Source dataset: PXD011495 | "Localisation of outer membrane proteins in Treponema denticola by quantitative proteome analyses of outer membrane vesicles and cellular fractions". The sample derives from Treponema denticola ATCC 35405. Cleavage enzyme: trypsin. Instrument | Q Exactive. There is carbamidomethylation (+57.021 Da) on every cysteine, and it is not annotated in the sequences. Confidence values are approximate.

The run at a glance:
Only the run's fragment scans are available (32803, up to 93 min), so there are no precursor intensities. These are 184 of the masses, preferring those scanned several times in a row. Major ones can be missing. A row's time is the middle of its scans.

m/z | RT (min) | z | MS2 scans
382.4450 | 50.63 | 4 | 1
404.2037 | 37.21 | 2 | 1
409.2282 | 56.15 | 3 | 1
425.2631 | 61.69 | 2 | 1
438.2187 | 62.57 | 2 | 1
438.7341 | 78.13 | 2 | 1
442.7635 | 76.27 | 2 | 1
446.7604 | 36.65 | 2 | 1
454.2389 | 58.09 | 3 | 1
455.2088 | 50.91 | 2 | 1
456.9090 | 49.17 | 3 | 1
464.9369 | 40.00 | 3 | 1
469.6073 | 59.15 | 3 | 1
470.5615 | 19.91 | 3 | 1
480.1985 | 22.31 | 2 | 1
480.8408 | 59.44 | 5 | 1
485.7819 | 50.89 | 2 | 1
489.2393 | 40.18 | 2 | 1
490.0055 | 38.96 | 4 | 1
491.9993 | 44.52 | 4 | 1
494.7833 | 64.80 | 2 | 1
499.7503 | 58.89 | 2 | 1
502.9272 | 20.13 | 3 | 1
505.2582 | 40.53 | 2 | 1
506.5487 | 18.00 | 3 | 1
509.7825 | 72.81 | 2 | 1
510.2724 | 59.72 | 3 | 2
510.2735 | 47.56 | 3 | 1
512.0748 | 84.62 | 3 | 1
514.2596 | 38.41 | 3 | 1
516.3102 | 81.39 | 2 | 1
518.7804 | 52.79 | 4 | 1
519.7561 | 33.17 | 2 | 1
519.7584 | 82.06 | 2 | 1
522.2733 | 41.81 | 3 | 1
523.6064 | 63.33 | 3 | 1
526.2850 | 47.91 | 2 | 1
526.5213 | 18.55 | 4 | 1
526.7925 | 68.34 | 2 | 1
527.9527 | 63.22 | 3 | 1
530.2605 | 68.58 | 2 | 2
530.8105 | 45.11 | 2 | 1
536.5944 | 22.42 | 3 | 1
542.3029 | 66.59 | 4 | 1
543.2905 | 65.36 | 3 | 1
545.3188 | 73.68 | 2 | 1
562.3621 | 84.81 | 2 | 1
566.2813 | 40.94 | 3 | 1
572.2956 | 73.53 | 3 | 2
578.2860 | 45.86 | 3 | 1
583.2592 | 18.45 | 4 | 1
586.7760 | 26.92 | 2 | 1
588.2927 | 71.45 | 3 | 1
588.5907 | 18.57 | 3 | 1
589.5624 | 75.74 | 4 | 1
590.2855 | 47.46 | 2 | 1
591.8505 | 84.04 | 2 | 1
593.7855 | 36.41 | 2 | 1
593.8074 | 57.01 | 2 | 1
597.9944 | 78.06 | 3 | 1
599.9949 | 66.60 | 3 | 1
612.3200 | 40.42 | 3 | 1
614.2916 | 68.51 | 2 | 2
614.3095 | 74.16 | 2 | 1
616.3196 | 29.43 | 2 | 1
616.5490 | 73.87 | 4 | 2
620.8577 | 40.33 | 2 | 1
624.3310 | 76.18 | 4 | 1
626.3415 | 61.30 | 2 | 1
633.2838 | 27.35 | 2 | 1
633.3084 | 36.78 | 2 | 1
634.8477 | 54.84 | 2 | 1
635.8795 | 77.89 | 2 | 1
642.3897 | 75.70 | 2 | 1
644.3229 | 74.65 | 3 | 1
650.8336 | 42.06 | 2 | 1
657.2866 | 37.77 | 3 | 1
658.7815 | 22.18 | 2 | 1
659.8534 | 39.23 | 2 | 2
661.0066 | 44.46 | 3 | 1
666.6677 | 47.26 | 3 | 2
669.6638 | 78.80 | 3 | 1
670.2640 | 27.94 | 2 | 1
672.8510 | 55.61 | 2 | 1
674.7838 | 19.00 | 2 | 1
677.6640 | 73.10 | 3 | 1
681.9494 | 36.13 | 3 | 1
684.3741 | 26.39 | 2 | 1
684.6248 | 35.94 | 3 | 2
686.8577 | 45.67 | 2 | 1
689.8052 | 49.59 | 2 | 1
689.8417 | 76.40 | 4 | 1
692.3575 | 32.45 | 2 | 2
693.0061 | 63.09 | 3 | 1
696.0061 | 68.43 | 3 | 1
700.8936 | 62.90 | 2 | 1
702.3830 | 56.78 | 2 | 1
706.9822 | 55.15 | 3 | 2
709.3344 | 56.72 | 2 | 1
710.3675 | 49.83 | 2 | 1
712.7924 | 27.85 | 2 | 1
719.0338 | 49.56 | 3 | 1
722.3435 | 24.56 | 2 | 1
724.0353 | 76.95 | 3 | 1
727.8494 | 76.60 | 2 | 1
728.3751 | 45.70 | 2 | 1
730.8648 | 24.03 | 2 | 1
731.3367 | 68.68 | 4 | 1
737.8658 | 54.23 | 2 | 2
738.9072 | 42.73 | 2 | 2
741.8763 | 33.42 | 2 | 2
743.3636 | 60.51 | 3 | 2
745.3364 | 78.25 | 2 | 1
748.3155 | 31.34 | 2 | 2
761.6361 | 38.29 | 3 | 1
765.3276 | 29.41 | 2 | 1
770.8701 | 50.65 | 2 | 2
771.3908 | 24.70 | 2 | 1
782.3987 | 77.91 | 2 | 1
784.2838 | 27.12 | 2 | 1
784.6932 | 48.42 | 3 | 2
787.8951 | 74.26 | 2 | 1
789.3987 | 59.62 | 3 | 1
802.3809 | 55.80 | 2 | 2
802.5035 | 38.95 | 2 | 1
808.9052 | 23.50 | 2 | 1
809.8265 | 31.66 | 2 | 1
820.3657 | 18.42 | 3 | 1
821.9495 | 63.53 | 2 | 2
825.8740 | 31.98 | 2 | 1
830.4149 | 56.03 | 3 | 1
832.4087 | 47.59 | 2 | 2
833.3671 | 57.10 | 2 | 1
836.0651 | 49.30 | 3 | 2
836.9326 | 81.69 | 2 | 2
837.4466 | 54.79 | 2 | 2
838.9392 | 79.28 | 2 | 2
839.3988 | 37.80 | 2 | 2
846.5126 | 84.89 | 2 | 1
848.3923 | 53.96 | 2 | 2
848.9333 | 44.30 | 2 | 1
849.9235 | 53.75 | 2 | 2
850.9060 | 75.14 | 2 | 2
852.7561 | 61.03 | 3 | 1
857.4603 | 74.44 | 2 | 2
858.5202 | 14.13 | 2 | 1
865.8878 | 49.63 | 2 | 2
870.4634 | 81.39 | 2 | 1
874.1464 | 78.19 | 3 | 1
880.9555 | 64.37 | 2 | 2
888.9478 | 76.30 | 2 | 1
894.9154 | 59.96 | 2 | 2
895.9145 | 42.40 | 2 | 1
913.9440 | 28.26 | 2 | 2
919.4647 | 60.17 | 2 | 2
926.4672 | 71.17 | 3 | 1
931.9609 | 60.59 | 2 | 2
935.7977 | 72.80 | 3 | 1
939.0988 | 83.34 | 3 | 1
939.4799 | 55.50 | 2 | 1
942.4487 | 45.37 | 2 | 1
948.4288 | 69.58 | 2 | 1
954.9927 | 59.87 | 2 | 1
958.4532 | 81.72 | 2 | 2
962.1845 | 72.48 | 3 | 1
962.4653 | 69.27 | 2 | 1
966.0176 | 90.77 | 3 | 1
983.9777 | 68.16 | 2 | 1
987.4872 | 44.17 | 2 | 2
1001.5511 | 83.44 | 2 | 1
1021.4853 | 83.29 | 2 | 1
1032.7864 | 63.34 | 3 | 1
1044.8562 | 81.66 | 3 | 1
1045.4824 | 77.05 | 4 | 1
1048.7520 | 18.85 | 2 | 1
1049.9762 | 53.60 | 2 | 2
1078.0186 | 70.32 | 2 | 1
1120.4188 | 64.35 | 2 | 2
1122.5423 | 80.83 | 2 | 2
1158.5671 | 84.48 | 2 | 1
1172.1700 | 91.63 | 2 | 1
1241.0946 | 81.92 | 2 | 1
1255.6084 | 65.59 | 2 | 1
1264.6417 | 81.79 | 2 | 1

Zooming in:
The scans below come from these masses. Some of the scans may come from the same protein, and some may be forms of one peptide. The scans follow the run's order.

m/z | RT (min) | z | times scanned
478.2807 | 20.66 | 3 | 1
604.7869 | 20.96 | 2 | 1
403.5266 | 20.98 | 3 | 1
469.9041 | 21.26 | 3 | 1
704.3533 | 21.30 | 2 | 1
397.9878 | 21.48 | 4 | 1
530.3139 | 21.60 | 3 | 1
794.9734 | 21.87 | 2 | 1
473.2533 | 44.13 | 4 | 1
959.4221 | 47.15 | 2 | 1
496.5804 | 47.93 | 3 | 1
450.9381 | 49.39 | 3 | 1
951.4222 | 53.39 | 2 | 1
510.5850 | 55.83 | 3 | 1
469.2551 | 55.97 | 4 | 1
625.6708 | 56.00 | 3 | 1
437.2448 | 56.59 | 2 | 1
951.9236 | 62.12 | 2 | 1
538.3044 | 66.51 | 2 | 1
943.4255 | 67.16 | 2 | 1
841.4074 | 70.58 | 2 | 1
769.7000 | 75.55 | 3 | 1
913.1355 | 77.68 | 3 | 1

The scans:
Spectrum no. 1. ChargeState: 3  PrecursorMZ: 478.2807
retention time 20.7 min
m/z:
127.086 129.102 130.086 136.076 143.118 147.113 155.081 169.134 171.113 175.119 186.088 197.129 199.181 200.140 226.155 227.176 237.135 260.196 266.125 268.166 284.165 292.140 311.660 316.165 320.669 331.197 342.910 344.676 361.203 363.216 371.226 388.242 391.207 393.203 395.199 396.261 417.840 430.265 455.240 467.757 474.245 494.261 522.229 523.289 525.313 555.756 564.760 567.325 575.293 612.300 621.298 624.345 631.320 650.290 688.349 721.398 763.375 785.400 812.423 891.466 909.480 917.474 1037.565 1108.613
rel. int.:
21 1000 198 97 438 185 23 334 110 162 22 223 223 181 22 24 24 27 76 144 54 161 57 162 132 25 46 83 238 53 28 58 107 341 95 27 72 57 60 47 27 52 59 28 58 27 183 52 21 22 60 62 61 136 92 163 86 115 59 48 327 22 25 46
Annotated peaks: 147.113 is y1+ +K, 260.196 is y2+ +I, 525.313 is y4+ +HQ, 812.423 is y7+ +GTE, 909.480 is y8+ +P, 455.240 is y8++, 1037.565 is y9+ +K, 1108.613 is y10+ +A, 226.155 is b2+ +KP, 396.261 is b4+ +VA, 523.289 is b10++, 129.102 is y1-H2O+, 130.086 is y1-NH3+, 371.226 is y3-NH3+, 891.466 is y8-H2O+
Peptide call: KPVAKPGTEHQIK (confident, 99%)

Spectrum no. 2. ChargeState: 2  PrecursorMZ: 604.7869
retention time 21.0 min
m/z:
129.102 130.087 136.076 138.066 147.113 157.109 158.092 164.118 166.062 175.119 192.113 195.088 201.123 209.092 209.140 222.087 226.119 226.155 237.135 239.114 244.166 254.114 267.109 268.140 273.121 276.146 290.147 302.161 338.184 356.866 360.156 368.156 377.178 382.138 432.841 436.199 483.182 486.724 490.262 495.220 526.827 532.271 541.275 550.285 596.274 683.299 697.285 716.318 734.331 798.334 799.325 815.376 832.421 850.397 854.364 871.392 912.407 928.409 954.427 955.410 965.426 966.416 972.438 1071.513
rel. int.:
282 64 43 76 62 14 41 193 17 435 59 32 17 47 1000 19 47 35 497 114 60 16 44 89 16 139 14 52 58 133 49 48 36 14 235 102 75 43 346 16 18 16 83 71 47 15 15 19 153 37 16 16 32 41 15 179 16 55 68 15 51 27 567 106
Annotated peaks: 175.119 is y1+ +R, 290.147 is y2+ +D, 377.178 is y3+ +S, 490.262 is y4+ +L, 734.331 is y6+ +ED, 871.392 is y7+ +H, 436.199 is y7++, 972.438 is y8+ +T, 486.724 is y8++, 1071.513 is y9+ +V, 237.135 is b2+ +HV, 338.184 is b3+ +T, 360.156 is b6++ +HED, 157.109 is y1-H2O+, 158.092 is y1-NH3+, 273.121 is y2-NH3+, 716.318 is y6-H2O+, 854.364 is y7-NH3+, 954.427 is y8-H2O+, 955.410 is y8-NH3+, 209.140 is a2+, 596.274 is p-NH3++, 201.123 is internal-VT, 239.114 is internal-TH, 267.109 is internal-HE, 368.156 is internal-THE, 382.138 is internal-HED, 483.182 is internal-THED, 495.220 is internal-HEDL
Peptide call: HVTHEDLSDR (confident, 99%)

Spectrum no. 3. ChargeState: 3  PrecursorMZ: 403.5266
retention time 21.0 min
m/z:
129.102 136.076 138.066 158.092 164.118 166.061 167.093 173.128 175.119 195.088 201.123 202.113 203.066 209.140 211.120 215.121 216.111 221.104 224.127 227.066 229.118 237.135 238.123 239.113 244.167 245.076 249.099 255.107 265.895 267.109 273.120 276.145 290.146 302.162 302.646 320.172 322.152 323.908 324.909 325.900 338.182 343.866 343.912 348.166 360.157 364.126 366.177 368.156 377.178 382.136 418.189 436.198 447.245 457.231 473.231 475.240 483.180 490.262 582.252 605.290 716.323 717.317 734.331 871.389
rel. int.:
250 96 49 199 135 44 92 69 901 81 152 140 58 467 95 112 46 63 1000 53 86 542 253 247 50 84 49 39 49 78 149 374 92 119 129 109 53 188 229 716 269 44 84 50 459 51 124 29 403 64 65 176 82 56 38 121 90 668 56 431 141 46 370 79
Same neutral mass as scan 2, in a different charge state and at about the same time. Shared peaks include scan 2's b6++, y1+, y2+, y3+, y4+, y6+, y7+ and y7++.
Annotated peaks: 175.119 is y1+ +R, 290.146 is y2+ +D, 377.178 is y3+ +S, 490.262 is y4+ +L, 605.290 is y5+ +D, 734.331 is y6+ +E, 871.389 is y7+ +H, 436.198 is y7++, 237.135 is b2+ +HV, 338.182 is b3+ +T, 475.240 is b4+ +H, 238.123 is b4++, 302.646 is b5++ +E, 360.157 is b6++ +D, 158.092 is y1-NH3+, 273.120 is y2-NH3+, 473.231 is y4-NH3+, 716.323 is y6-H2O+, 320.172 is b3-H2O+, 457.231 is b4-H2O+, 229.118 is b4-H2O++, 209.140 is a2+, 447.245 is a4+, 173.128 is internal-VT-CO, 201.123 is internal-VT, 203.066 is internal-SD, 211.120 is internal-TH-CO, 221.104 is internal-TH-H2O, 227.066 is internal-ED-H2O, 239.113 is internal-TH, 245.076 is internal-ED, 249.099 is internal-HE-H2O, 267.109 is internal-HE, 364.126 is internal-HED-H2O, 368.156 is internal-THE, 382.136 is internal-HED, 483.180 is internal-THED
Peptide call: HVTHEDLSDR (confident, 99%)

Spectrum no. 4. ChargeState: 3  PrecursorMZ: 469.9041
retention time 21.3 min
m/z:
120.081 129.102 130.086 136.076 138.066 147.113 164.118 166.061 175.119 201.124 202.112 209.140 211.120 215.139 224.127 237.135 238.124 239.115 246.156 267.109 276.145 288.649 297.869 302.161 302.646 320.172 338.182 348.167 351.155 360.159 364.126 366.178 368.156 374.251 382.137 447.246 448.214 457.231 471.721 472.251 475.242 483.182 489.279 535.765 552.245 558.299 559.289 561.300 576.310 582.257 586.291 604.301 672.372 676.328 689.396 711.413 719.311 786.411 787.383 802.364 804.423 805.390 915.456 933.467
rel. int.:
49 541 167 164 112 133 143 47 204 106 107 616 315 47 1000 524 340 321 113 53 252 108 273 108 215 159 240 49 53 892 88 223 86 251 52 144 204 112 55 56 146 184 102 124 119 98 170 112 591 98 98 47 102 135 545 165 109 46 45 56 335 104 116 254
Compared with scan 2, this peptide measures about 199.13 Da heavier. The peaks in common include that scan's b2+, b3+ and b6++. Moved by the same mass: scan 2's y1+ to 374.251 (y3+ here), y2+ to 489.279 (y4+ here), y3+ to 576.310 (y5+ here), y4+ to 689.396 (y6+ here), y6+ to 933.467 (y8+ here).
Annotated peaks: 147.113 is y1+ +K, 374.251 is y3+ +RA, 489.279 is y4+ +D, 576.310 is y5+ +S, 689.396 is y6+ +L, 804.423 is y7+ +D, 933.467 is y8+ +E, 535.765 is y9++ +H, 586.291 is y10++ +T, 237.135 is b2+ +HV, 338.182 is b3+ +T, 475.242 is b4+ +H, 238.124 is b4++, 302.646 is b5++ +E, 719.311 is b6+ +D, 360.159 is b6++, 129.102 is y1-H2O+, 130.086 is y1-NH3+, 201.124 is y2-NH3+, 472.251 is y4-NH3+, 558.299 is y5-H2O+, 559.289 is y5-NH3+, 672.372 is y6-NH3+, 786.411 is y7-H2O+, 915.456 is y8-H2O+, 320.172 is b3-H2O+, 457.231 is b4-H2O+, 351.155 is b6-H2O++, 209.140 is a2+, 447.246 is a4+, 211.120 is internal-TH-CO, 239.115 is internal-TH, 267.109 is internal-HE, 364.126 is internal-HED-H2O, 368.156 is internal-THE, 382.137 is internal-HED, 483.182 is internal-THED
Peptide call: HVTHEDLSDRAK (confident, 99%)

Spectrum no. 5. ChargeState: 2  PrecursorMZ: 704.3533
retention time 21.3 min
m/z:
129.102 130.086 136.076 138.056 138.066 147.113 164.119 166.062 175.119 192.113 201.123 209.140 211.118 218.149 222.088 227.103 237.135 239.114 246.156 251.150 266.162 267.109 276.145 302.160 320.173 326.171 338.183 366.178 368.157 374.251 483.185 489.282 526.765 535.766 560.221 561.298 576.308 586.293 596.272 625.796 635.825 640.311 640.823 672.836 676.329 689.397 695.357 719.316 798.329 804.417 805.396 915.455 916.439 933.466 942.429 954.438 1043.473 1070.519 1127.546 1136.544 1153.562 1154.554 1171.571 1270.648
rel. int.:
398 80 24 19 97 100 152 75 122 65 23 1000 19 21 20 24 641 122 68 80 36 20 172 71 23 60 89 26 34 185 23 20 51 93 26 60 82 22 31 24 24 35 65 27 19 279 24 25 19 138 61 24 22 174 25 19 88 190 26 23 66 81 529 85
The same neutral mass as scan 4, in a different charge state and at about the same time. Recurring here: scan 4's y3+, y4+, y5+, y6+, y7+, y8+, y9++ and y10++.
Annotated peaks: 147.113 is y1+ +K, 218.149 is y2+ +A, 374.251 is y3+ +R, 489.282 is y4+ +D, 576.308 is y5+ +S, 689.397 is y6+ +L, 804.417 is y7+ +D, 933.466 is y8+ +E, 1070.519 is y9+ +H, 535.766 is y9++, 1171.571 is y10+ +T, 586.293 is y10++, 1270.648 is y11+ +V, 635.825 is y11++, 237.135 is b2+ +HV, 338.183 is b3+ +T, 719.316 is b6+ +HED, 129.102 is y1-H2O+, 130.086 is y1-NH3+, 201.123 is y2-NH3+, 915.455 is y8-H2O+, 916.439 is y8-NH3+, 526.765 is y9-H2O++, 1153.562 is y10-H2O+, 1154.554 is y10-NH3+, 320.173 is b3-H2O+, 209.140 is a2+, 695.357 is p-H2O++, 211.118 is internal-TH-CO, 239.114 is internal-TH, 267.109 is internal-HE, 368.157 is internal-THE, 483.185 is internal-THED
Peptide call: HVTHEDLSDRAK (confident, 99%)

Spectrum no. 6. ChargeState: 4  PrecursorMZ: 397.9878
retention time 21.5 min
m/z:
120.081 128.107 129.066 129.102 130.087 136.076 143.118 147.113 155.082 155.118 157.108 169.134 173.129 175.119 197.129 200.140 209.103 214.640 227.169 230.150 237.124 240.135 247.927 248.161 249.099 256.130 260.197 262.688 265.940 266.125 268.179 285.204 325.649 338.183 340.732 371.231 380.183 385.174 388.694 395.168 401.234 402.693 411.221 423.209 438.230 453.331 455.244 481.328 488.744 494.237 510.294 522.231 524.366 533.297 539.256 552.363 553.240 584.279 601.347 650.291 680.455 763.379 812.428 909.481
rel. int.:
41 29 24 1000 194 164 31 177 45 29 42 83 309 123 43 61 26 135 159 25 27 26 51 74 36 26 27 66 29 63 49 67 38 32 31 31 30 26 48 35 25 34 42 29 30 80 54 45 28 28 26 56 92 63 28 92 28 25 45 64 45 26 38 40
Relative to scan 1, this peptide measures about 156.10 Da heavier. Recurring here: scan 1's y1+, y2+, y7+, y8+ and y8++. Shifted by that mass, divided by the ion's charge: scan 1's b4+ to 552.363 (b5+ here), b10++ to 601.347 (b11++ here).
Annotated peaks: 147.113 is y1+ +K, 260.197 is y2+ +I, 812.428 is y7+, 909.481 is y8+ +P, 455.244 is y8++, 285.204 is b2+ +RK, 481.328 is b4+ +PV, 552.363 is b5+ +A, 680.455 is b6+ +K, 340.732 is b6++, 601.347 is b11++, 401.234 is b11+++, 129.102 is y1-H2O+, 130.087 is y1-NH3+, 371.231 is y3-NH3+, 268.179 is b2-NH3+, 453.331 is a4+, 524.366 is a5+, 256.130 is internal-PGT, 385.174 is internal-PGTE, 395.168 is internal-EHQ, 522.231 is internal-PGTEH, 650.291 is internal-PGTEHQ
Peptide call: RKPVAKPGTEHQIK (confident, 99%)

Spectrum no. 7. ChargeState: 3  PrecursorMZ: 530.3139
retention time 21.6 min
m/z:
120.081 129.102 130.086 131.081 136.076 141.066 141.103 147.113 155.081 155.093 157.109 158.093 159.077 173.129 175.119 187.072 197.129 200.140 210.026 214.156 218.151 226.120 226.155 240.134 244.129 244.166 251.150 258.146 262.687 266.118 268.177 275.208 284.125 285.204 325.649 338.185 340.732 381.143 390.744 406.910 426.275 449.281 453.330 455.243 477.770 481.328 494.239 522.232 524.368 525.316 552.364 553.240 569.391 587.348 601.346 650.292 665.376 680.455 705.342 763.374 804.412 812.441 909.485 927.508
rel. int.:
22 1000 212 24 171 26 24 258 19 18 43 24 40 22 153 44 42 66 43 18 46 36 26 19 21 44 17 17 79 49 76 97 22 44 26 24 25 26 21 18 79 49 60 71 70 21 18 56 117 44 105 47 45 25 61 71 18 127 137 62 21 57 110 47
Same neutral mass as scan 6, in a different charge state and at about the same time. Recurring here: scan 6's b5+, b6+, b6++, b11++, y1+, y7+, y8+ and y8++.
Annotated peaks: 147.113 is y1+ +K, 525.316 is y4+ +HQI, 812.441 is y7+ +GTE, 909.485 is y8+ +P, 455.243 is y8++, 285.204 is b2+ +RK, 481.328 is b4+ +PV, 552.364 is b5+ +A, 680.455 is b6+ +K, 340.732 is b6++, 601.346 is b11++, 665.376 is b12++ +Q, 129.102 is y1-H2O+, 130.086 is y1-NH3+, 268.177 is b2-NH3+, 453.330 is a4+, 524.368 is a5+, 522.232 is internal-PGTEH, 650.292 is internal-PGTEHQ
Peptide call: RKPVAKPGTEHQIK (confident, 99%)

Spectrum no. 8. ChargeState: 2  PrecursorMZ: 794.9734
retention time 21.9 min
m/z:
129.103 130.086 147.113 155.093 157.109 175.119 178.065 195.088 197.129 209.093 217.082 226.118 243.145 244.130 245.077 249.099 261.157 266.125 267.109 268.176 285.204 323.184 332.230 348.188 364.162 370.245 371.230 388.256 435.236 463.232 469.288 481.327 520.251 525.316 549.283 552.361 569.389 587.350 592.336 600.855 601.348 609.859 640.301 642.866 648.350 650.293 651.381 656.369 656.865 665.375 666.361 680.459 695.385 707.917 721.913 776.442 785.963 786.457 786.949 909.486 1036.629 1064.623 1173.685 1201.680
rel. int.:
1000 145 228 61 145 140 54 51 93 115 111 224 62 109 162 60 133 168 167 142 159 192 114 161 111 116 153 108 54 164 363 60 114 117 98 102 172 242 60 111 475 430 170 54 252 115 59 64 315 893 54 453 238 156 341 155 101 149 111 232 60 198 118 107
Same neutral mass as scan 6, at another charge and at about the same time. Shared peaks include scan 6's b2+, b4+, b5+, b6+, b11++, y1+ and y8+.
Annotated peaks: 147.113 is y1+ +K, 388.256 is y3+ +QI, 525.316 is y4+ +H, 909.486 is y8+, 285.204 is b2+ +RK, 481.327 is b4+ +PV, 552.361 is b5+ +A, 680.459 is b6+ +K, 1064.623 is b10+, 1201.680 is b11+ +H, 601.348 is b11++, 665.375 is b12++ +Q, 721.913 is b13++ +I, 129.103 is y1-H2O+, 130.086 is y1-NH3+, 370.245 is y3-H2O+, 371.230 is y3-NH3+, 707.917 is y13-H2O++, 268.176 is b2-NH3+, 592.336 is b11-H2O++, 656.369 is b12-H2O++, 656.865 is b12-NH3++, 1036.629 is a10+, 1173.685 is a11+, 785.963 is p-H2O++, 786.457 is p-NH3++, 197.129 is internal-PV, 249.099 is internal-EH-H2O, 266.125 is internal-HQ, 267.109 is internal-EH, 650.293 is internal-PGTEHQ
Peptide call: RKPVAKPGTEHQIK (fairly confident, 90%)

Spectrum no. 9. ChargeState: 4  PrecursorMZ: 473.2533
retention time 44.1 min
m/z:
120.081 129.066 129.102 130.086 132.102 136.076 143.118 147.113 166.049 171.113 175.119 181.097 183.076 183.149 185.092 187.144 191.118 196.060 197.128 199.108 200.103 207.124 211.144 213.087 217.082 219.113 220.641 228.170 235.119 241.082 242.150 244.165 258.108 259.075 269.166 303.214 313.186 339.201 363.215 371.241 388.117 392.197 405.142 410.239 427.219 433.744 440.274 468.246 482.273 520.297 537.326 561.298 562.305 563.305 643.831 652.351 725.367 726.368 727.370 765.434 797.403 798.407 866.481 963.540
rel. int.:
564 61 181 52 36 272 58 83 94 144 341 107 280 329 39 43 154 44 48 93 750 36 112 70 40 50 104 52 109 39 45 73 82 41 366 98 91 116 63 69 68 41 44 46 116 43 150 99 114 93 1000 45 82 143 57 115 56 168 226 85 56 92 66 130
Annotated peaks: 175.119 is y1+ +R, 303.214 is y2+ +K, 440.274 is y3+ +H, 220.641 is y3++, 537.326 is y4+ +P, 269.166 is y4++, 652.351 is y5+ +D, 765.434 is y6+ +L, 866.481 is y7+ +T, 433.744 is y7++, 963.540 is y8+ +P, 482.273 is y8++, 200.103 is b2+ +AQ, 313.186 is b3+ +I, 410.239 is b4+ +P, 520.297 is y4-NH3+, 183.076 is b2-NH3+, 171.113 is internal-PT-CO, 181.097 is internal-PT-H2O, 183.149 is internal-IP-CO, 185.092 is internal-DP-CO, 199.108 is internal-PT, 207.124 is internal-PH-CO, 211.144 is internal-IP, 213.087 is internal-DP, 235.119 is internal-PH, 242.150 is internal-QI, 258.108 is internal-QE, 339.201 is internal-QIP, 363.215 is internal-PHK, 405.142 is internal-QEM(ox), 427.219 is internal-PTLD, 468.246 is internal-PIQE
Peptide call: AQIPIQEM(ox)PTLDPHKR (confident, 99%)

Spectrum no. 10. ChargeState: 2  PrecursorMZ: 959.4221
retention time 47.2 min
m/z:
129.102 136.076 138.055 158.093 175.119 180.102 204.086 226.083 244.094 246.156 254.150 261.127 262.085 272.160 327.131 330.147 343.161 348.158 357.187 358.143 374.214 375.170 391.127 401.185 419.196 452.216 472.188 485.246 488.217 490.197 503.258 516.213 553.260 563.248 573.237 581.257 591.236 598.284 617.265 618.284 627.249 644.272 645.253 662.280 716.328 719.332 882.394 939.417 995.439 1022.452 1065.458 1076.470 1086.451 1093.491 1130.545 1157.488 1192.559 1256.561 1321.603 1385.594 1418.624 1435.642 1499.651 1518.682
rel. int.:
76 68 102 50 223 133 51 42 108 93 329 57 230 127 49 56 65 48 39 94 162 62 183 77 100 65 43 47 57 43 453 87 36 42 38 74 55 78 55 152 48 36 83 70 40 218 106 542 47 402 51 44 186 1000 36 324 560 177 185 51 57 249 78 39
Annotated peaks: 175.119 is y1+ +R, 246.156 is y2+ +A, 374.214 is y3+ +Q, 503.258 is y4+ +E, 618.284 is y5+ +D, 719.332 is y6+ +T, 882.394 is y7+ +Y, 939.417 is y8+ +G, 1086.451 is y9+ +M(ox), 1157.488 is y10+ +A, 1256.561 is y11+ +V, 1385.594 is y12+ +E, 1499.651 is y13+ +N, 272.160 is b3+ +ASL, 419.196 is b4+ +M(ox), 662.280 is b6+ +NE, 158.093 is y1-NH3+, 357.187 is y3-NH3+, 485.246 is y4-H2O+, 1022.452 is y9-CH4SO+, 1093.491 is y10-CH4SO+, 1192.559 is y11-CH4SO+, 1321.603 is y12-CH4SO+, 1435.642 is y13-CH4SO+, 254.150 is b3-H2O+, 401.185 is b4-H2O+, 516.213 is b5-NH3+, 598.284 is b6-CH4SO+, 644.272 is b6-H2O+, 645.253 is b6-NH3+, 226.083 is internal-NE-H2O, 244.094 is internal-NE, 261.127 is internal-LM(ox), 262.085 is internal-M(ox)N, 330.147 is internal-SLM(ox)-H2O, 343.161 is internal-NEV, 348.158 is internal-SLM(ox), 375.170 is internal-LM(ox)N, 391.127 is internal-M(ox)NE, 490.197 is internal-M(ox)NEV, 136.076 is imm(Y)
Peptide call: ASLM(ox)NEVAM(ox)GYTDEQAR (confident, 99%)

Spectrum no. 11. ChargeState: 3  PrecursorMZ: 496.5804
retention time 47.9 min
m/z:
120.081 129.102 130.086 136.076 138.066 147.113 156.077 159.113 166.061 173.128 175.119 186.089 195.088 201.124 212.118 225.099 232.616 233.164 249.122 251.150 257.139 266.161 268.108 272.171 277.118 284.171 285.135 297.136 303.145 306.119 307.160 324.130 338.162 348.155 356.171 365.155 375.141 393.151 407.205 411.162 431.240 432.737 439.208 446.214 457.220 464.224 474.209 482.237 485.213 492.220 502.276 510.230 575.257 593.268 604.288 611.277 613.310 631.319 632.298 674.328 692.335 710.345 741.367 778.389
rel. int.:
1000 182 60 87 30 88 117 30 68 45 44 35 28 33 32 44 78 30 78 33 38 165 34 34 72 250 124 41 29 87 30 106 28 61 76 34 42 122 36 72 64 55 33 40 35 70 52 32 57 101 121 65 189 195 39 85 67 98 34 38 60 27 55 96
Annotated peaks: 147.113 is y1+ +K, 284.171 is y2+ +H, 431.240 is y3+ +F, 502.276 is y4+ +A, 631.319 is y5+ +E, 778.389 is y6+ +F, 324.130 is b3+ +EGH, 411.162 is b4+ +S, 510.230 is b5+ +V, 611.277 is b6+ +T, 710.345 is b7+ +V, 129.102 is y1-H2O+, 130.086 is y1-NH3+, 266.161 is y2-H2O+, 613.310 is y5-H2O+, 307.160 is y5-H2O++, 306.119 is b3-H2O+, 393.151 is b4-H2O+, 492.220 is b5-H2O+, 593.268 is b6-H2O+, 297.136 is b6-H2O++, 692.335 is b7-H2O+, 482.237 is a5+, 173.128 is internal-VT-CO, 195.088 is internal-GH, 201.124 is internal-VT, 225.099 is internal-HS, 249.122 is internal-FE-CO, 257.139 is internal-FH-CO, 277.118 is internal-FE, 285.135 is internal-FH, 348.155 is internal-FEA, 356.171 is internal-AFH, 485.213 is internal-EAFH, 120.081 is imm(F)
Peptide call: EGHSVTVFEAFHK (confident, 99%)

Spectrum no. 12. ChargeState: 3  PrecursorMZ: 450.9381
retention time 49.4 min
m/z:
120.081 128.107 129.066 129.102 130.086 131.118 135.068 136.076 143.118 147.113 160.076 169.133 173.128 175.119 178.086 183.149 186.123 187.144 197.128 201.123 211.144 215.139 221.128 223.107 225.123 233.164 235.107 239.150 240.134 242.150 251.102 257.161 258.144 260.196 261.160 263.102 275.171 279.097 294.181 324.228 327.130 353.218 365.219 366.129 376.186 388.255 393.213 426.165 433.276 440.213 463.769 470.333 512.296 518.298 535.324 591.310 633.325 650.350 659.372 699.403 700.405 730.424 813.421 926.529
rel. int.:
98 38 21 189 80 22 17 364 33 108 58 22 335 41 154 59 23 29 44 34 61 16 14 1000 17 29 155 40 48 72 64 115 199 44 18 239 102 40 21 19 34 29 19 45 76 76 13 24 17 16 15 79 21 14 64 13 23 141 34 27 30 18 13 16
Annotated peaks: 147.113 is y1+ +K, 433.276 is y4+ +TGK, 659.372 is y6+ +PE, 926.529 is y9+ +PVA, 463.769 is y9++, 512.296 is y10++ +P, 215.139 is b2+ +IT, 129.102 is y1-H2O+, 130.086 is y1-NH3+, 197.128 is b2-H2O+, 187.144 is a2+
Peptide call: ITIPPVAPETGKK (fairly confident, 90%)
Another precursor seems to contribute: SYDFLQK (2+), giving 251.102 is b2+, 275.171 is y2+, 366.129 is b3+, 388.255 is y3+, 535.324 is y4+, 650.350 is y5+

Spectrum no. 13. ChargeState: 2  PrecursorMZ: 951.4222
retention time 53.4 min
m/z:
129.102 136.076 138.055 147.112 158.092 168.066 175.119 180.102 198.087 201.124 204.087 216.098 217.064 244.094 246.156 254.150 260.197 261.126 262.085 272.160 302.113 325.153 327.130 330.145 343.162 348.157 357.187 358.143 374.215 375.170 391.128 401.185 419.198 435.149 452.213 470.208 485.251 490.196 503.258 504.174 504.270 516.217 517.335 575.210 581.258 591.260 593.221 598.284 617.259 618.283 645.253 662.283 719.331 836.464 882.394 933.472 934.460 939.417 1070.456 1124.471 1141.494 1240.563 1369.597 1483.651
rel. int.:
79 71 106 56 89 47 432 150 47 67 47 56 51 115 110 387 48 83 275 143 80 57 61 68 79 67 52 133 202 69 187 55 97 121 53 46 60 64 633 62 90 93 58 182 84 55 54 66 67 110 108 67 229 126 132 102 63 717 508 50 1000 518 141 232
Against scan 10, the neutral mass is about 16.00 Da lighter. Recurring here: scan 10's y1+, y2+, y3+, y4+, y5+, y6+, y7+ and y8+. Moved by the same mass: that scan's y9+ to 1070.456, y10+ to 1141.494, y11+ to 1240.563, y12+ to 1369.597, y13+ to 1483.651.
Annotated peaks: 175.119 is y1+ +R, 246.156 is y2+ +A, 374.215 is y3+ +Q, 503.258 is y4+ +E, 618.283 is y5+ +D, 719.331 is y6+ +T, 882.394 is y7+ +Y, 939.417 is y8+ +G, 470.208 is y8++, 1070.456 is y9+ +M, 1141.494 is y10+ +A, 1240.563 is y11+ +V, 1369.597 is y12+ +E, 1483.651 is y13+ +N, 272.160 is b3+ +ASL, 419.198 is b4+ +M(ox), 662.283 is b6+ +NE, 158.092 is y1-NH3+, 357.187 is y3-NH3+, 485.251 is y4-H2O+, 1124.471 is y10-NH3+, 254.150 is b3-H2O+, 401.185 is b4-H2O+, 516.217 is b5-NH3+, 598.284 is b6-CH4SO+, 645.253 is b6-NH3+, 201.124 is internal-SL, 216.098 is internal-NE-CO, 244.094 is internal-NE, 261.126 is internal-LM(ox), 262.085 is internal-M(ox)N, 325.153 is internal-NEV-H2O, 330.145 is internal-SLM(ox)-H2O, 343.162 is internal-NEV, 348.157 is internal-SLM(ox), 375.170 is internal-LM(ox)N, 391.128 is internal-M(ox)NE, 490.196 is internal-M(ox)NEV, 136.076 is imm(Y)
Peptide call: ASLM(ox)NEVAMGYTDEQAR (confident, 99%)

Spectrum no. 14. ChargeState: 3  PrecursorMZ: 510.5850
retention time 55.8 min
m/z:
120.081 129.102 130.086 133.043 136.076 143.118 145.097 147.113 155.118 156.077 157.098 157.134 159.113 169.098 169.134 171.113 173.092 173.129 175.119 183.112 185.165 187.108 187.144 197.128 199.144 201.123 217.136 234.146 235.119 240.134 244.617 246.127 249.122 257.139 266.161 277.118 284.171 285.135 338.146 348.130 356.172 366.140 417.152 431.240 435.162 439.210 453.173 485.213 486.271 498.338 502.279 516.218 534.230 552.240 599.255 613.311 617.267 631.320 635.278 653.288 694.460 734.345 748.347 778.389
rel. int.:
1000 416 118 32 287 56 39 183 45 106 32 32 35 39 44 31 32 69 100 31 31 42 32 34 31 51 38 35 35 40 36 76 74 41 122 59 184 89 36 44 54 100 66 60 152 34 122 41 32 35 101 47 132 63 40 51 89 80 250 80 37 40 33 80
Relative to scan 11, this peptide measures about 42.01 Da heavier. The peaks in common include that scan's y1+, y2+, y3+, y4+, y5+ and y6+. Moved by the same mass: that scan's b3+ to 366.140, b4+ to 453.173, b5+ to 552.240, b6+ to 653.288.
Annotated peaks: 147.113 is y1+ +K, 284.171 is y2+ +H, 431.240 is y3+ +F, 502.279 is y4+ +A, 631.320 is y5+ +E, 778.389 is y6+ +F, 366.140 is b3+ +(ac)-EGH, 453.173 is b4+ +S, 552.240 is b5+ +V, 653.288 is b6+ +T, 129.102 is y1-H2O+, 130.086 is y1-NH3+, 266.161 is y2-H2O+, 613.311 is y5-H2O+, 348.130 is b3-H2O+, 435.162 is b4-H2O+, 534.230 is b5-H2O+, 635.278 is b6-H2O+, 734.345 is b7-H2O+, 338.146 is a3+, 159.113 is internal-SV-CO, 169.098 is internal-SV-H2O, 173.129 is internal-VT-CO, 183.112 is internal-VT-H2O, 187.108 is internal-SV, 201.123 is internal-VT, 249.122 is internal-FE-CO, 257.139 is internal-FH-CO, 277.118 is internal-FE, 285.135 is internal-FH, 356.172 is internal-AFH, 485.213 is internal-EAFH, 120.081 is imm(F)
Peptide call: (ac)-EGHSVTVFEAFHK (fairly confident, 85%)

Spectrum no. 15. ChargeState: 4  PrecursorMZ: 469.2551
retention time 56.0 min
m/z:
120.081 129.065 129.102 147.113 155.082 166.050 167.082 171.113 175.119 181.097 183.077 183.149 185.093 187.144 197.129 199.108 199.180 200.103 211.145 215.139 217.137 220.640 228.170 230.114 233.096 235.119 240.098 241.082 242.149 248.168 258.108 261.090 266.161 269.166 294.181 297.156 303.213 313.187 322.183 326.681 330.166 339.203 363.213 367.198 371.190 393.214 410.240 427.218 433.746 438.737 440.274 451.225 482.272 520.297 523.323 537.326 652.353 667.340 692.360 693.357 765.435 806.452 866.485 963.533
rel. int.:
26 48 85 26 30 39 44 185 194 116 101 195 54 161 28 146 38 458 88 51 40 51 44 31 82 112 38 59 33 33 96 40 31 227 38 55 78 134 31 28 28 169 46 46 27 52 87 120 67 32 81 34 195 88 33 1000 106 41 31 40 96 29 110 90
Compared with scan 9, this peptide measures about 15.99 Da lighter. Shared peaks include that scan's y4+, y4++, y5+, y6+, y7+, y7++, y8+ and y8++.
Annotated peaks: 175.119 is y1+ +R, 303.213 is y2+ +K, 440.274 is y3+ +H, 220.640 is y3++, 537.326 is y4+ +P, 269.166 is y4++, 652.353 is y5+ +D, 326.681 is y5++, 765.435 is y6+ +L, 866.485 is y7+ +T, 433.746 is y7++, 963.533 is y8+ +P, 482.272 is y8++, 200.103 is b2+ +AQ, 313.187 is b3+ +I, 410.240 is b4+ +P, 523.323 is b5+ +I, 520.297 is y4-NH3+, 667.340 is y11-H2O++, 183.077 is b2-NH3+, 393.214 is b4-NH3+, 171.113 is internal-PT-CO, 181.097 is internal-PT-H2O, 183.149 is internal-IP-CO, 187.144 is internal-TL-CO, 197.129 is internal-TL-H2O, 199.108 is internal-PT, 211.145 is internal-IP, 215.139 is internal-TL, 230.114 is internal-QE-CO, 233.096 is internal-EM-CO, 235.119 is internal-PH, 240.098 is internal-QE-H2O, 242.149 is internal-QI, 258.108 is internal-QE, 261.090 is internal-EM, 266.161 is internal-HK, 330.166 is internal-TLD, 339.203 is internal-QIP, 363.213 is internal-PHK, 371.190 is internal-IQE, 427.218 is internal-PTLD
Peptide call: AQIPIQEMPTLDPHKR (confident, 99%)

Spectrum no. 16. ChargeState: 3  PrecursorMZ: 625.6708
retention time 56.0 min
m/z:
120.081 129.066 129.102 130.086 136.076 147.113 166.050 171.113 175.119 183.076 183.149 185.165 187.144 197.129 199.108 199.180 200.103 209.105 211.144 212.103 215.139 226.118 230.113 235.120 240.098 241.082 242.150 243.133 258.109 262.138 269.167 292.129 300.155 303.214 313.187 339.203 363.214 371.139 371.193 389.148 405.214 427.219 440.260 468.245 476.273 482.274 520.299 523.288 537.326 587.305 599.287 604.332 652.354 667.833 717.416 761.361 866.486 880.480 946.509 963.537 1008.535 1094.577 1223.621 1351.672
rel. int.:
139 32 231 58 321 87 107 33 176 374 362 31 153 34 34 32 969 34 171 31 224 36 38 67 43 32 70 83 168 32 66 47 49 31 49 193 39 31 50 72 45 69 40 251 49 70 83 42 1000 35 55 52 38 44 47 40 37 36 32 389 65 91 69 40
Annotated peaks: 175.119 is y1+ +R, 303.214 is y2+ +K, 537.326 is y4+ +PH, 269.167 is y4++, 652.354 is y5+ +D, 866.486 is y7+ +TL, 963.537 is y8+ +P, 482.274 is y8++, 1094.577 is y9+ +M, 1223.621 is y10+ +E, 1351.672 is y11+ +Q, 200.103 is b2+ +AQ, 313.187 is b3+ +I, 520.299 is y4-NH3+, 946.509 is y8-NH3+, 667.833 is y11-NH3++, 183.076 is b2-NH3+, 171.113 is internal-PT-CO, 183.149 is internal-IP-CO, 187.144 is internal-TL-CO, 197.129 is internal-TL-H2O, 199.108 is internal-PT, 211.144 is internal-IP, 215.139 is internal-TL, 230.113 is internal-QE-CO, 235.120 is internal-PH, 240.098 is internal-QE-H2O, 242.150 is internal-QI, 258.109 is internal-QE, 339.203 is internal-QIP, 363.214 is internal-PHK, 371.139 is internal-QEM-H2O, 371.193 is internal-IQE, 389.148 is internal-QEM, 427.219 is internal-PTLD, 468.245 is internal-PIQE, 599.287 is internal-PIQEM
Peptide call: AQIPIQEMPTLDPHKR isolated at M+1 (confident, 99%)

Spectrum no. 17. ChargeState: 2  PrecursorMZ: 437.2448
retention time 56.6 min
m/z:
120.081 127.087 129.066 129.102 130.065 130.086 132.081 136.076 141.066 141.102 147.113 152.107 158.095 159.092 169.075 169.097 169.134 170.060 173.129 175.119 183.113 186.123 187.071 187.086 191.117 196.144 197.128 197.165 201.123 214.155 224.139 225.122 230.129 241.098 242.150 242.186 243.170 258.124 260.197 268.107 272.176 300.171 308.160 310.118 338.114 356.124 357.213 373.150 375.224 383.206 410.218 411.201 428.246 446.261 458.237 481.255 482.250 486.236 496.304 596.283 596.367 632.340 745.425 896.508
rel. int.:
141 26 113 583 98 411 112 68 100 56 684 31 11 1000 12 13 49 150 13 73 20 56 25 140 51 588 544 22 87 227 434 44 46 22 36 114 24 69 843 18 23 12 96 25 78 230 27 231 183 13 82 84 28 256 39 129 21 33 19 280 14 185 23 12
Annotated peaks: 147.113 is y1+ +K, 260.197 is y2+ +L, 375.224 is y3+ +D, 446.261 is y4+ +A, 632.340 is y5+ +W, 745.425 is y6+ +L, 242.150 is b2+ +QL, 129.102 is y1-H2O+, 130.086 is y1-NH3+, 242.186 is y2-H2O+, 243.170 is y2-NH3+, 357.213 is y3-H2O+, 308.160 is y5-NH3++, 224.139 is b2-H2O+, 225.122 is b2-NH3+, 410.218 is b3-H2O+, 411.201 is b3-NH3+, 481.255 is b4-H2O+, 596.283 is b5-H2O+, 214.155 is a2+, 187.071 is internal-AD, 230.129 is internal-WA-CO, 258.124 is internal-WA, 272.176 is internal-LW-CO, 300.171 is internal-LW, 373.150 is internal-WAD, 486.236 is internal-LWAD, 159.092 is imm(W)
Peptide call: QLWADLK (confident, 99%)

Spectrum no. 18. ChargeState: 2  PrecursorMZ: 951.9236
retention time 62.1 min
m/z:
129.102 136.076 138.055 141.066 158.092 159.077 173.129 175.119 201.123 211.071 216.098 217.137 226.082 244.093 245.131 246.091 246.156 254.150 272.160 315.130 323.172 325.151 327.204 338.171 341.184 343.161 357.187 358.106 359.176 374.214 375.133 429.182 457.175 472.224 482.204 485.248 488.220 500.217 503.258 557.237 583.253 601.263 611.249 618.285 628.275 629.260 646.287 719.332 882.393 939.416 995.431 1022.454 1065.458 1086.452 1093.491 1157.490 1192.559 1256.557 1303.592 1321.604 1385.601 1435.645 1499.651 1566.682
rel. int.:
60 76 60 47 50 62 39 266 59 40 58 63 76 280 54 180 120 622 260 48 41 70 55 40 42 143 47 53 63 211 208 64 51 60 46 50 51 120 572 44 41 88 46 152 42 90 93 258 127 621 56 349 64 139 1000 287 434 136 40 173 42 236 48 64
Annotated peaks: 175.119 is y1+ +R, 246.156 is y2+ +A, 374.214 is y3+ +Q, 503.258 is y4+ +E, 618.285 is y5+ +D, 719.332 is y6+ +T, 882.393 is y7+ +Y, 939.416 is y8+ +G, 1086.452 is y9+ +M(ox), 1157.490 is y10+ +A, 1256.557 is y11+ +V, 1385.601 is y12+ +E, 1499.651 is y13+ +N, 159.077 is b2+ +AS, 272.160 is b3+ +L, 646.287 is b6+ +MNE, 158.092 is y1-NH3+, 357.187 is y3-NH3+, 485.248 is y4-H2O+, 601.263 is y5-NH3+, 1022.454 is y9-CH4SO+, 1093.491 is y10-CH4SO+, 1192.559 is y11-CH4SO+, 1321.604 is y12-CH4SO+, 1435.645 is y13-CH4SO+, 1566.682 is y14-CH4SO+, 141.066 is b2-H2O+, 254.150 is b3-H2O+, 500.217 is b5-NH3+, 628.275 is b6-H2O+, 629.260 is b6-NH3+, 173.129 is internal-SL-CO, 201.123 is internal-SL, 216.098 is internal-NE-CO, 217.137 is internal-LM-CO, 226.082 is internal-NE-H2O, 244.093 is internal-NE, 245.131 is internal-LM, 246.091 is internal-MN, 325.151 is internal-NEV-H2O, 343.161 is internal-NEV, 359.176 is internal-LMN, 375.133 is internal-MNE, 488.220 is internal-LMNE, 136.076 is imm(Y)
Peptide call: ASLMNEVAM(ox)GYTDEQAR isolated at M+1 (confident, 99%)

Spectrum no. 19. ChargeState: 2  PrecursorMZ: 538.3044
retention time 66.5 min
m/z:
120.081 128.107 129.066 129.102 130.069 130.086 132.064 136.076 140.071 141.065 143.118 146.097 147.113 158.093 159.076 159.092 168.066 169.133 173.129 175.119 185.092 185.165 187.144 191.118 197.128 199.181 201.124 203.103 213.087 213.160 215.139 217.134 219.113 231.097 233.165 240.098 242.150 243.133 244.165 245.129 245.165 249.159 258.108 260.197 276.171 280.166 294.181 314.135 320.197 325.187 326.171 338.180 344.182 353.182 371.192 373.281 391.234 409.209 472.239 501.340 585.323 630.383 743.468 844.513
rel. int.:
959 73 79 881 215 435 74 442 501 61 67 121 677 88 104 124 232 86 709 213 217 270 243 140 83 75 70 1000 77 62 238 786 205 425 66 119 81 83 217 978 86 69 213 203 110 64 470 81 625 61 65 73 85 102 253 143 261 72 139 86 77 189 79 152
Annotated peaks: 147.113 is y1+ +K, 260.197 is y2+ +L, 373.281 is y3+ +L, 501.340 is y4+ +Q, 630.383 is y5+ +E, 743.468 is y6+ +L, 844.513 is y7+ +T, 231.097 is b2+ +TE, 129.102 is y1-H2O+, 130.086 is y1-NH3+, 213.087 is b2-H2O+, 314.135 is b3-H2O+, 203.103 is a2+, 326.171 is internal-ETL-H2O, 344.182 is internal-ETL, 353.182 is internal-LEQ-H2O, 371.192 is internal-LEQ, 472.239 is internal-TLEQ
Peptide call: TETLEQLLK isolated at M+1 (fairly confident, 90%)

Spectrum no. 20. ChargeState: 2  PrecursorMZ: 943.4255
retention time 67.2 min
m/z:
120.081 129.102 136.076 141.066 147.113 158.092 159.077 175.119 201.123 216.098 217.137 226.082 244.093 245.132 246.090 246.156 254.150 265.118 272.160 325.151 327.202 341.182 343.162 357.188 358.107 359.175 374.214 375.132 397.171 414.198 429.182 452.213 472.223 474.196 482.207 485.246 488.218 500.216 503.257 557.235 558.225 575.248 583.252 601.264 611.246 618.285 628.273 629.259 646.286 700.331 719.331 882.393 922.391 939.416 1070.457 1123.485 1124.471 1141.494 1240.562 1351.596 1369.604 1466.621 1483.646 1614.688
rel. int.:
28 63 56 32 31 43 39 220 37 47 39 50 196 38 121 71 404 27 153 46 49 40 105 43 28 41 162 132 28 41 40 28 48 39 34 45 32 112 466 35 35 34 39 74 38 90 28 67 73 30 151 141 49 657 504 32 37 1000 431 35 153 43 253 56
Against scan 13, this peptide measures about 15.99 Da lighter. Shared peaks include that scan's y6+, y7+, y8+, y9+, y10+, y11+, y12+ and y13+. Shifted by that mass: that scan's b6+ to 646.286.
Annotated peaks: 175.119 is y1+ +R, 246.156 is y2+ +A, 374.214 is y3+ +Q, 503.257 is y4+ +E, 618.285 is y5+ +D, 719.331 is y6+ +T, 882.393 is y7+ +Y, 939.416 is y8+ +G, 1070.457 is y9+ +M, 1141.494 is y10+ +A, 1240.562 is y11+ +V, 1369.604 is y12+ +E, 1483.646 is y13+ +N, 1614.688 is y14+ +M, 159.077 is b2+ +AS, 272.160 is b3+ +L, 646.286 is b6+ +MNE, 158.092 is y1-NH3+, 357.188 is y3-NH3+, 485.246 is y4-H2O+, 922.391 is y8-NH3+, 1123.485 is y10-H2O+, 1124.471 is y10-NH3+, 1351.596 is y12-H2O+, 1466.621 is y13-NH3+, 141.066 is b2-H2O+, 254.150 is b3-H2O+, 500.216 is b5-NH3+, 628.273 is b6-H2O+, 629.259 is b6-NH3+, 201.123 is internal-SL, 216.098 is internal-NE-CO, 217.137 is internal-LM-CO, 226.082 is internal-NE-H2O, 244.093 is internal-NE, 245.132 is internal-LM, 246.090 is internal-MN, 265.118 is internal-YT, 325.151 is internal-NEV-H2O, 343.162 is internal-NEV, 359.175 is internal-LMN, 375.132 is internal-MNE, 414.198 is internal-NEVA, 488.218 is internal-LMNE, 136.076 is imm(Y)
Peptide call: ASLMNEVAMGYTDEQAR (confident, 99%)

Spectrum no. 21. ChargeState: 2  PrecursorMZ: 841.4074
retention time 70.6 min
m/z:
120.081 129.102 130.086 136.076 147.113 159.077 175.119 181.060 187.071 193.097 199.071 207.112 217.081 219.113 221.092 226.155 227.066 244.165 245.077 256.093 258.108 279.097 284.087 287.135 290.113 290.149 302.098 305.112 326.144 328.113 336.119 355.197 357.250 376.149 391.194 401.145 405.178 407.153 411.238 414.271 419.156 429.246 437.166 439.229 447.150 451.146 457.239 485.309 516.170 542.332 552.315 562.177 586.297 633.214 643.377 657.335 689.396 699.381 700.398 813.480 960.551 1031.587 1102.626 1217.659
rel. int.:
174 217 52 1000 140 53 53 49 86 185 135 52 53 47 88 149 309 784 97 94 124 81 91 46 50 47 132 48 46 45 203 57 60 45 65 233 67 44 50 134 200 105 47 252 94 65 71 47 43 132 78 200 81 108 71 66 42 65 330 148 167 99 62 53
Annotated peaks: 147.113 is y1+ +K, 244.165 is y2+ +P, 357.250 is y3+ +L, 414.271 is y4+ +G, 485.309 is y5+ +A, 542.332 is y6+ +G, 643.377 is y7+ +T, 700.398 is y8+ +G, 813.480 is y9+ +I, 960.551 is y10+ +F, 1031.587 is y11+ +A, 1102.626 is y12+ +A, 1217.659 is y13+ +D, 245.077 is b2+ +ED, 302.098 is b3+ +G, 129.102 is y1-H2O+, 130.086 is y1-NH3+, 226.155 is y2-H2O+, 227.066 is b2-H2O+, 284.087 is b3-H2O+, 447.150 is b4-H2O+, 562.177 is b5-H2O+, 633.214 is b6-H2O+, 217.081 is a2+, 159.077 is internal-GT, 187.071 is internal-DA, 193.097 is internal-GY-CO, 219.113 is internal-AF, 221.092 is internal-GY, 258.108 is internal-DAA, 279.097 is internal-YD, 287.135 is internal-GTGA, 290.149 is internal-AAF, 336.119 is internal-DGY, 405.178 is internal-DAAF, 407.153 is internal-GYDA, 451.146 is internal-DGYD, 120.081 is imm(F), 136.076 is imm(Y)
Peptide call: EDGYDAAFIGTGAGLPK (confident, 99%)

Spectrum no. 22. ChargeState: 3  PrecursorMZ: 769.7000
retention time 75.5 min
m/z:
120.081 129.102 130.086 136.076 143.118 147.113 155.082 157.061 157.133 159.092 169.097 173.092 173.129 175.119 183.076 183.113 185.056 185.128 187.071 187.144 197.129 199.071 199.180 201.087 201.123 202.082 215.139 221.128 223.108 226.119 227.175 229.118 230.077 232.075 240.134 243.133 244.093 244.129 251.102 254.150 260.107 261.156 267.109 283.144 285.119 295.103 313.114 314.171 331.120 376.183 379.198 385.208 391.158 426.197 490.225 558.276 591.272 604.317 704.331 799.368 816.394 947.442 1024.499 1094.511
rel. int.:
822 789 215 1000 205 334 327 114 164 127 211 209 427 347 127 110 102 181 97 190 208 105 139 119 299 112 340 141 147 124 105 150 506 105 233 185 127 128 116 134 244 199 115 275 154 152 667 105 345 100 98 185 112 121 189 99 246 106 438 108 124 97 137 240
Annotated peaks: 175.119 is y1+ +R, 604.317 is y5+, 816.394 is y7+ +PD, 558.276 is y10++ +LGE, 704.331 is y12++ +YE, 1024.499 is y18++, 260.107 is b2+ +VC, 799.368 is y7-NH3+, 136.076 is imm(Y)
Peptide call: VCAIEVLDYELGEPDESGRR (fairly confident, 90%)

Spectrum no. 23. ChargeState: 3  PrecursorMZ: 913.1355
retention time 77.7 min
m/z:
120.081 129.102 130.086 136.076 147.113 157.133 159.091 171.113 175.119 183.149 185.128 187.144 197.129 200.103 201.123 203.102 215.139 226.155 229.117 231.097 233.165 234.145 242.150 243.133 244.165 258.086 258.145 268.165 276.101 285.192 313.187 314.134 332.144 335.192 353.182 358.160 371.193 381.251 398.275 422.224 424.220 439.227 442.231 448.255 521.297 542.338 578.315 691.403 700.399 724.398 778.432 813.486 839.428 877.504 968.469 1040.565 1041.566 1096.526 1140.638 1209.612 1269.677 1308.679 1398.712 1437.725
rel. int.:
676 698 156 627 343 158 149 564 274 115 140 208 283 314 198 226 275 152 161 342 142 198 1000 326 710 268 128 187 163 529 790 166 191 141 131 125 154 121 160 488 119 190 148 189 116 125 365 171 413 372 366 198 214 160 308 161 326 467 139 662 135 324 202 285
Compared with scan 21, the neutral mass is about 1055.58 Da heavier. The peaks in common include that scan's y1+, y2+, y6+, y8+ and y9+.
Annotated peaks: 147.113 is y1+ +K, 244.165 is y2+ +P, 542.338 is y6+, 700.399 is y8+ +GT, 813.486 is y9+ +I, 1437.725 is y15+, 231.097 is b2+ +TE, 332.144 is b3+ +T, 129.102 is y1-H2O+, 130.086 is y1-NH3+, 226.155 is y2-H2O+, 313.187 is y7-H2O++, 314.134 is b3-H2O+, 203.102 is a2+, 242.150 is internal-AGL, 268.165 is internal-GLP, 353.182 is internal-LEQ-H2O, 371.193 is internal-LEQ, 120.081 is imm(F), 136.076 is imm(Y)
Peptide call: TETLEQLLKEDGYDAAFIGTGAGLPK (fairly confident, 90%)

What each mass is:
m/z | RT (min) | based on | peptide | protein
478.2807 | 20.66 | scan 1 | KPVAKPGTEHQIK | gltA
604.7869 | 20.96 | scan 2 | HVTHEDLSDR | gltA
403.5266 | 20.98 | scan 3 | HVTHEDLSDR | gltA
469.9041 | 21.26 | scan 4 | HVTHEDLSDRAK | gltA
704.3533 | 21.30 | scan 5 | HVTHEDLSDRAK | gltA
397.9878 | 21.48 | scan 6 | RKPVAKPGTEHQIK | gltA
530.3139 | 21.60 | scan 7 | RKPVAKPGTEHQIK | gltA
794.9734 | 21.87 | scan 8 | RKPVAKPGTEHQIK | gltA
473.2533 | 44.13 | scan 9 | AQIPIQEM(ox)PTLDPHKR | gltA
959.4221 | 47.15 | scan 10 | ASLM(ox)NEVAM(ox)GYTDEQAR | gltA
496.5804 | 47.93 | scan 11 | EGHSVTVFEAFHK | gltA
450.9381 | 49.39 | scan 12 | ITIPPVAPETGKK | gltA
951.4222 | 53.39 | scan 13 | ASLM(ox)NEVAMGYTDEQAR | gltA
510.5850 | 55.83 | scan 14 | (ac)-EGHSVTVFEAFHK | gltA
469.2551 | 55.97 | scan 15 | AQIPIQEMPTLDPHKR | gltA
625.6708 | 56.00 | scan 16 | AQIPIQEMPTLDPHKR isolated at M+1 | gltA
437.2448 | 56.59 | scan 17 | QLWADLK | gltA
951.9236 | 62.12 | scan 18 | ASLMNEVAM(ox)GYTDEQAR isolated at M+1 | gltA
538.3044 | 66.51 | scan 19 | TETLEQLLK isolated at M+1 | gltA
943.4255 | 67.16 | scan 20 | ASLMNEVAMGYTDEQAR | gltA
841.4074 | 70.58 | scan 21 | EDGYDAAFIGTGAGLPK | gltA
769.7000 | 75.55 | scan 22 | VCAIEVLDYELGEPDESGRR | gltA
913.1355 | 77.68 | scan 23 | TETLEQLLKEDGYDAAFIGTGAGLPK | gltA

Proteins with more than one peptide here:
- Scans 1, 2, 3, 4, 5, 6, 7, 8, 9, 10, 11, 12, 13, 14, 15, 16, 17, 18, 19, 20, 21, 22 and 23: 13 peptides of Glutamate synthase (NADPH), homotetrameric (gltA, Q73QN6). These scans cover residues 11-29, 39-71, 170-182, 202-214, 256-281 and 393-425 of its 503 residues.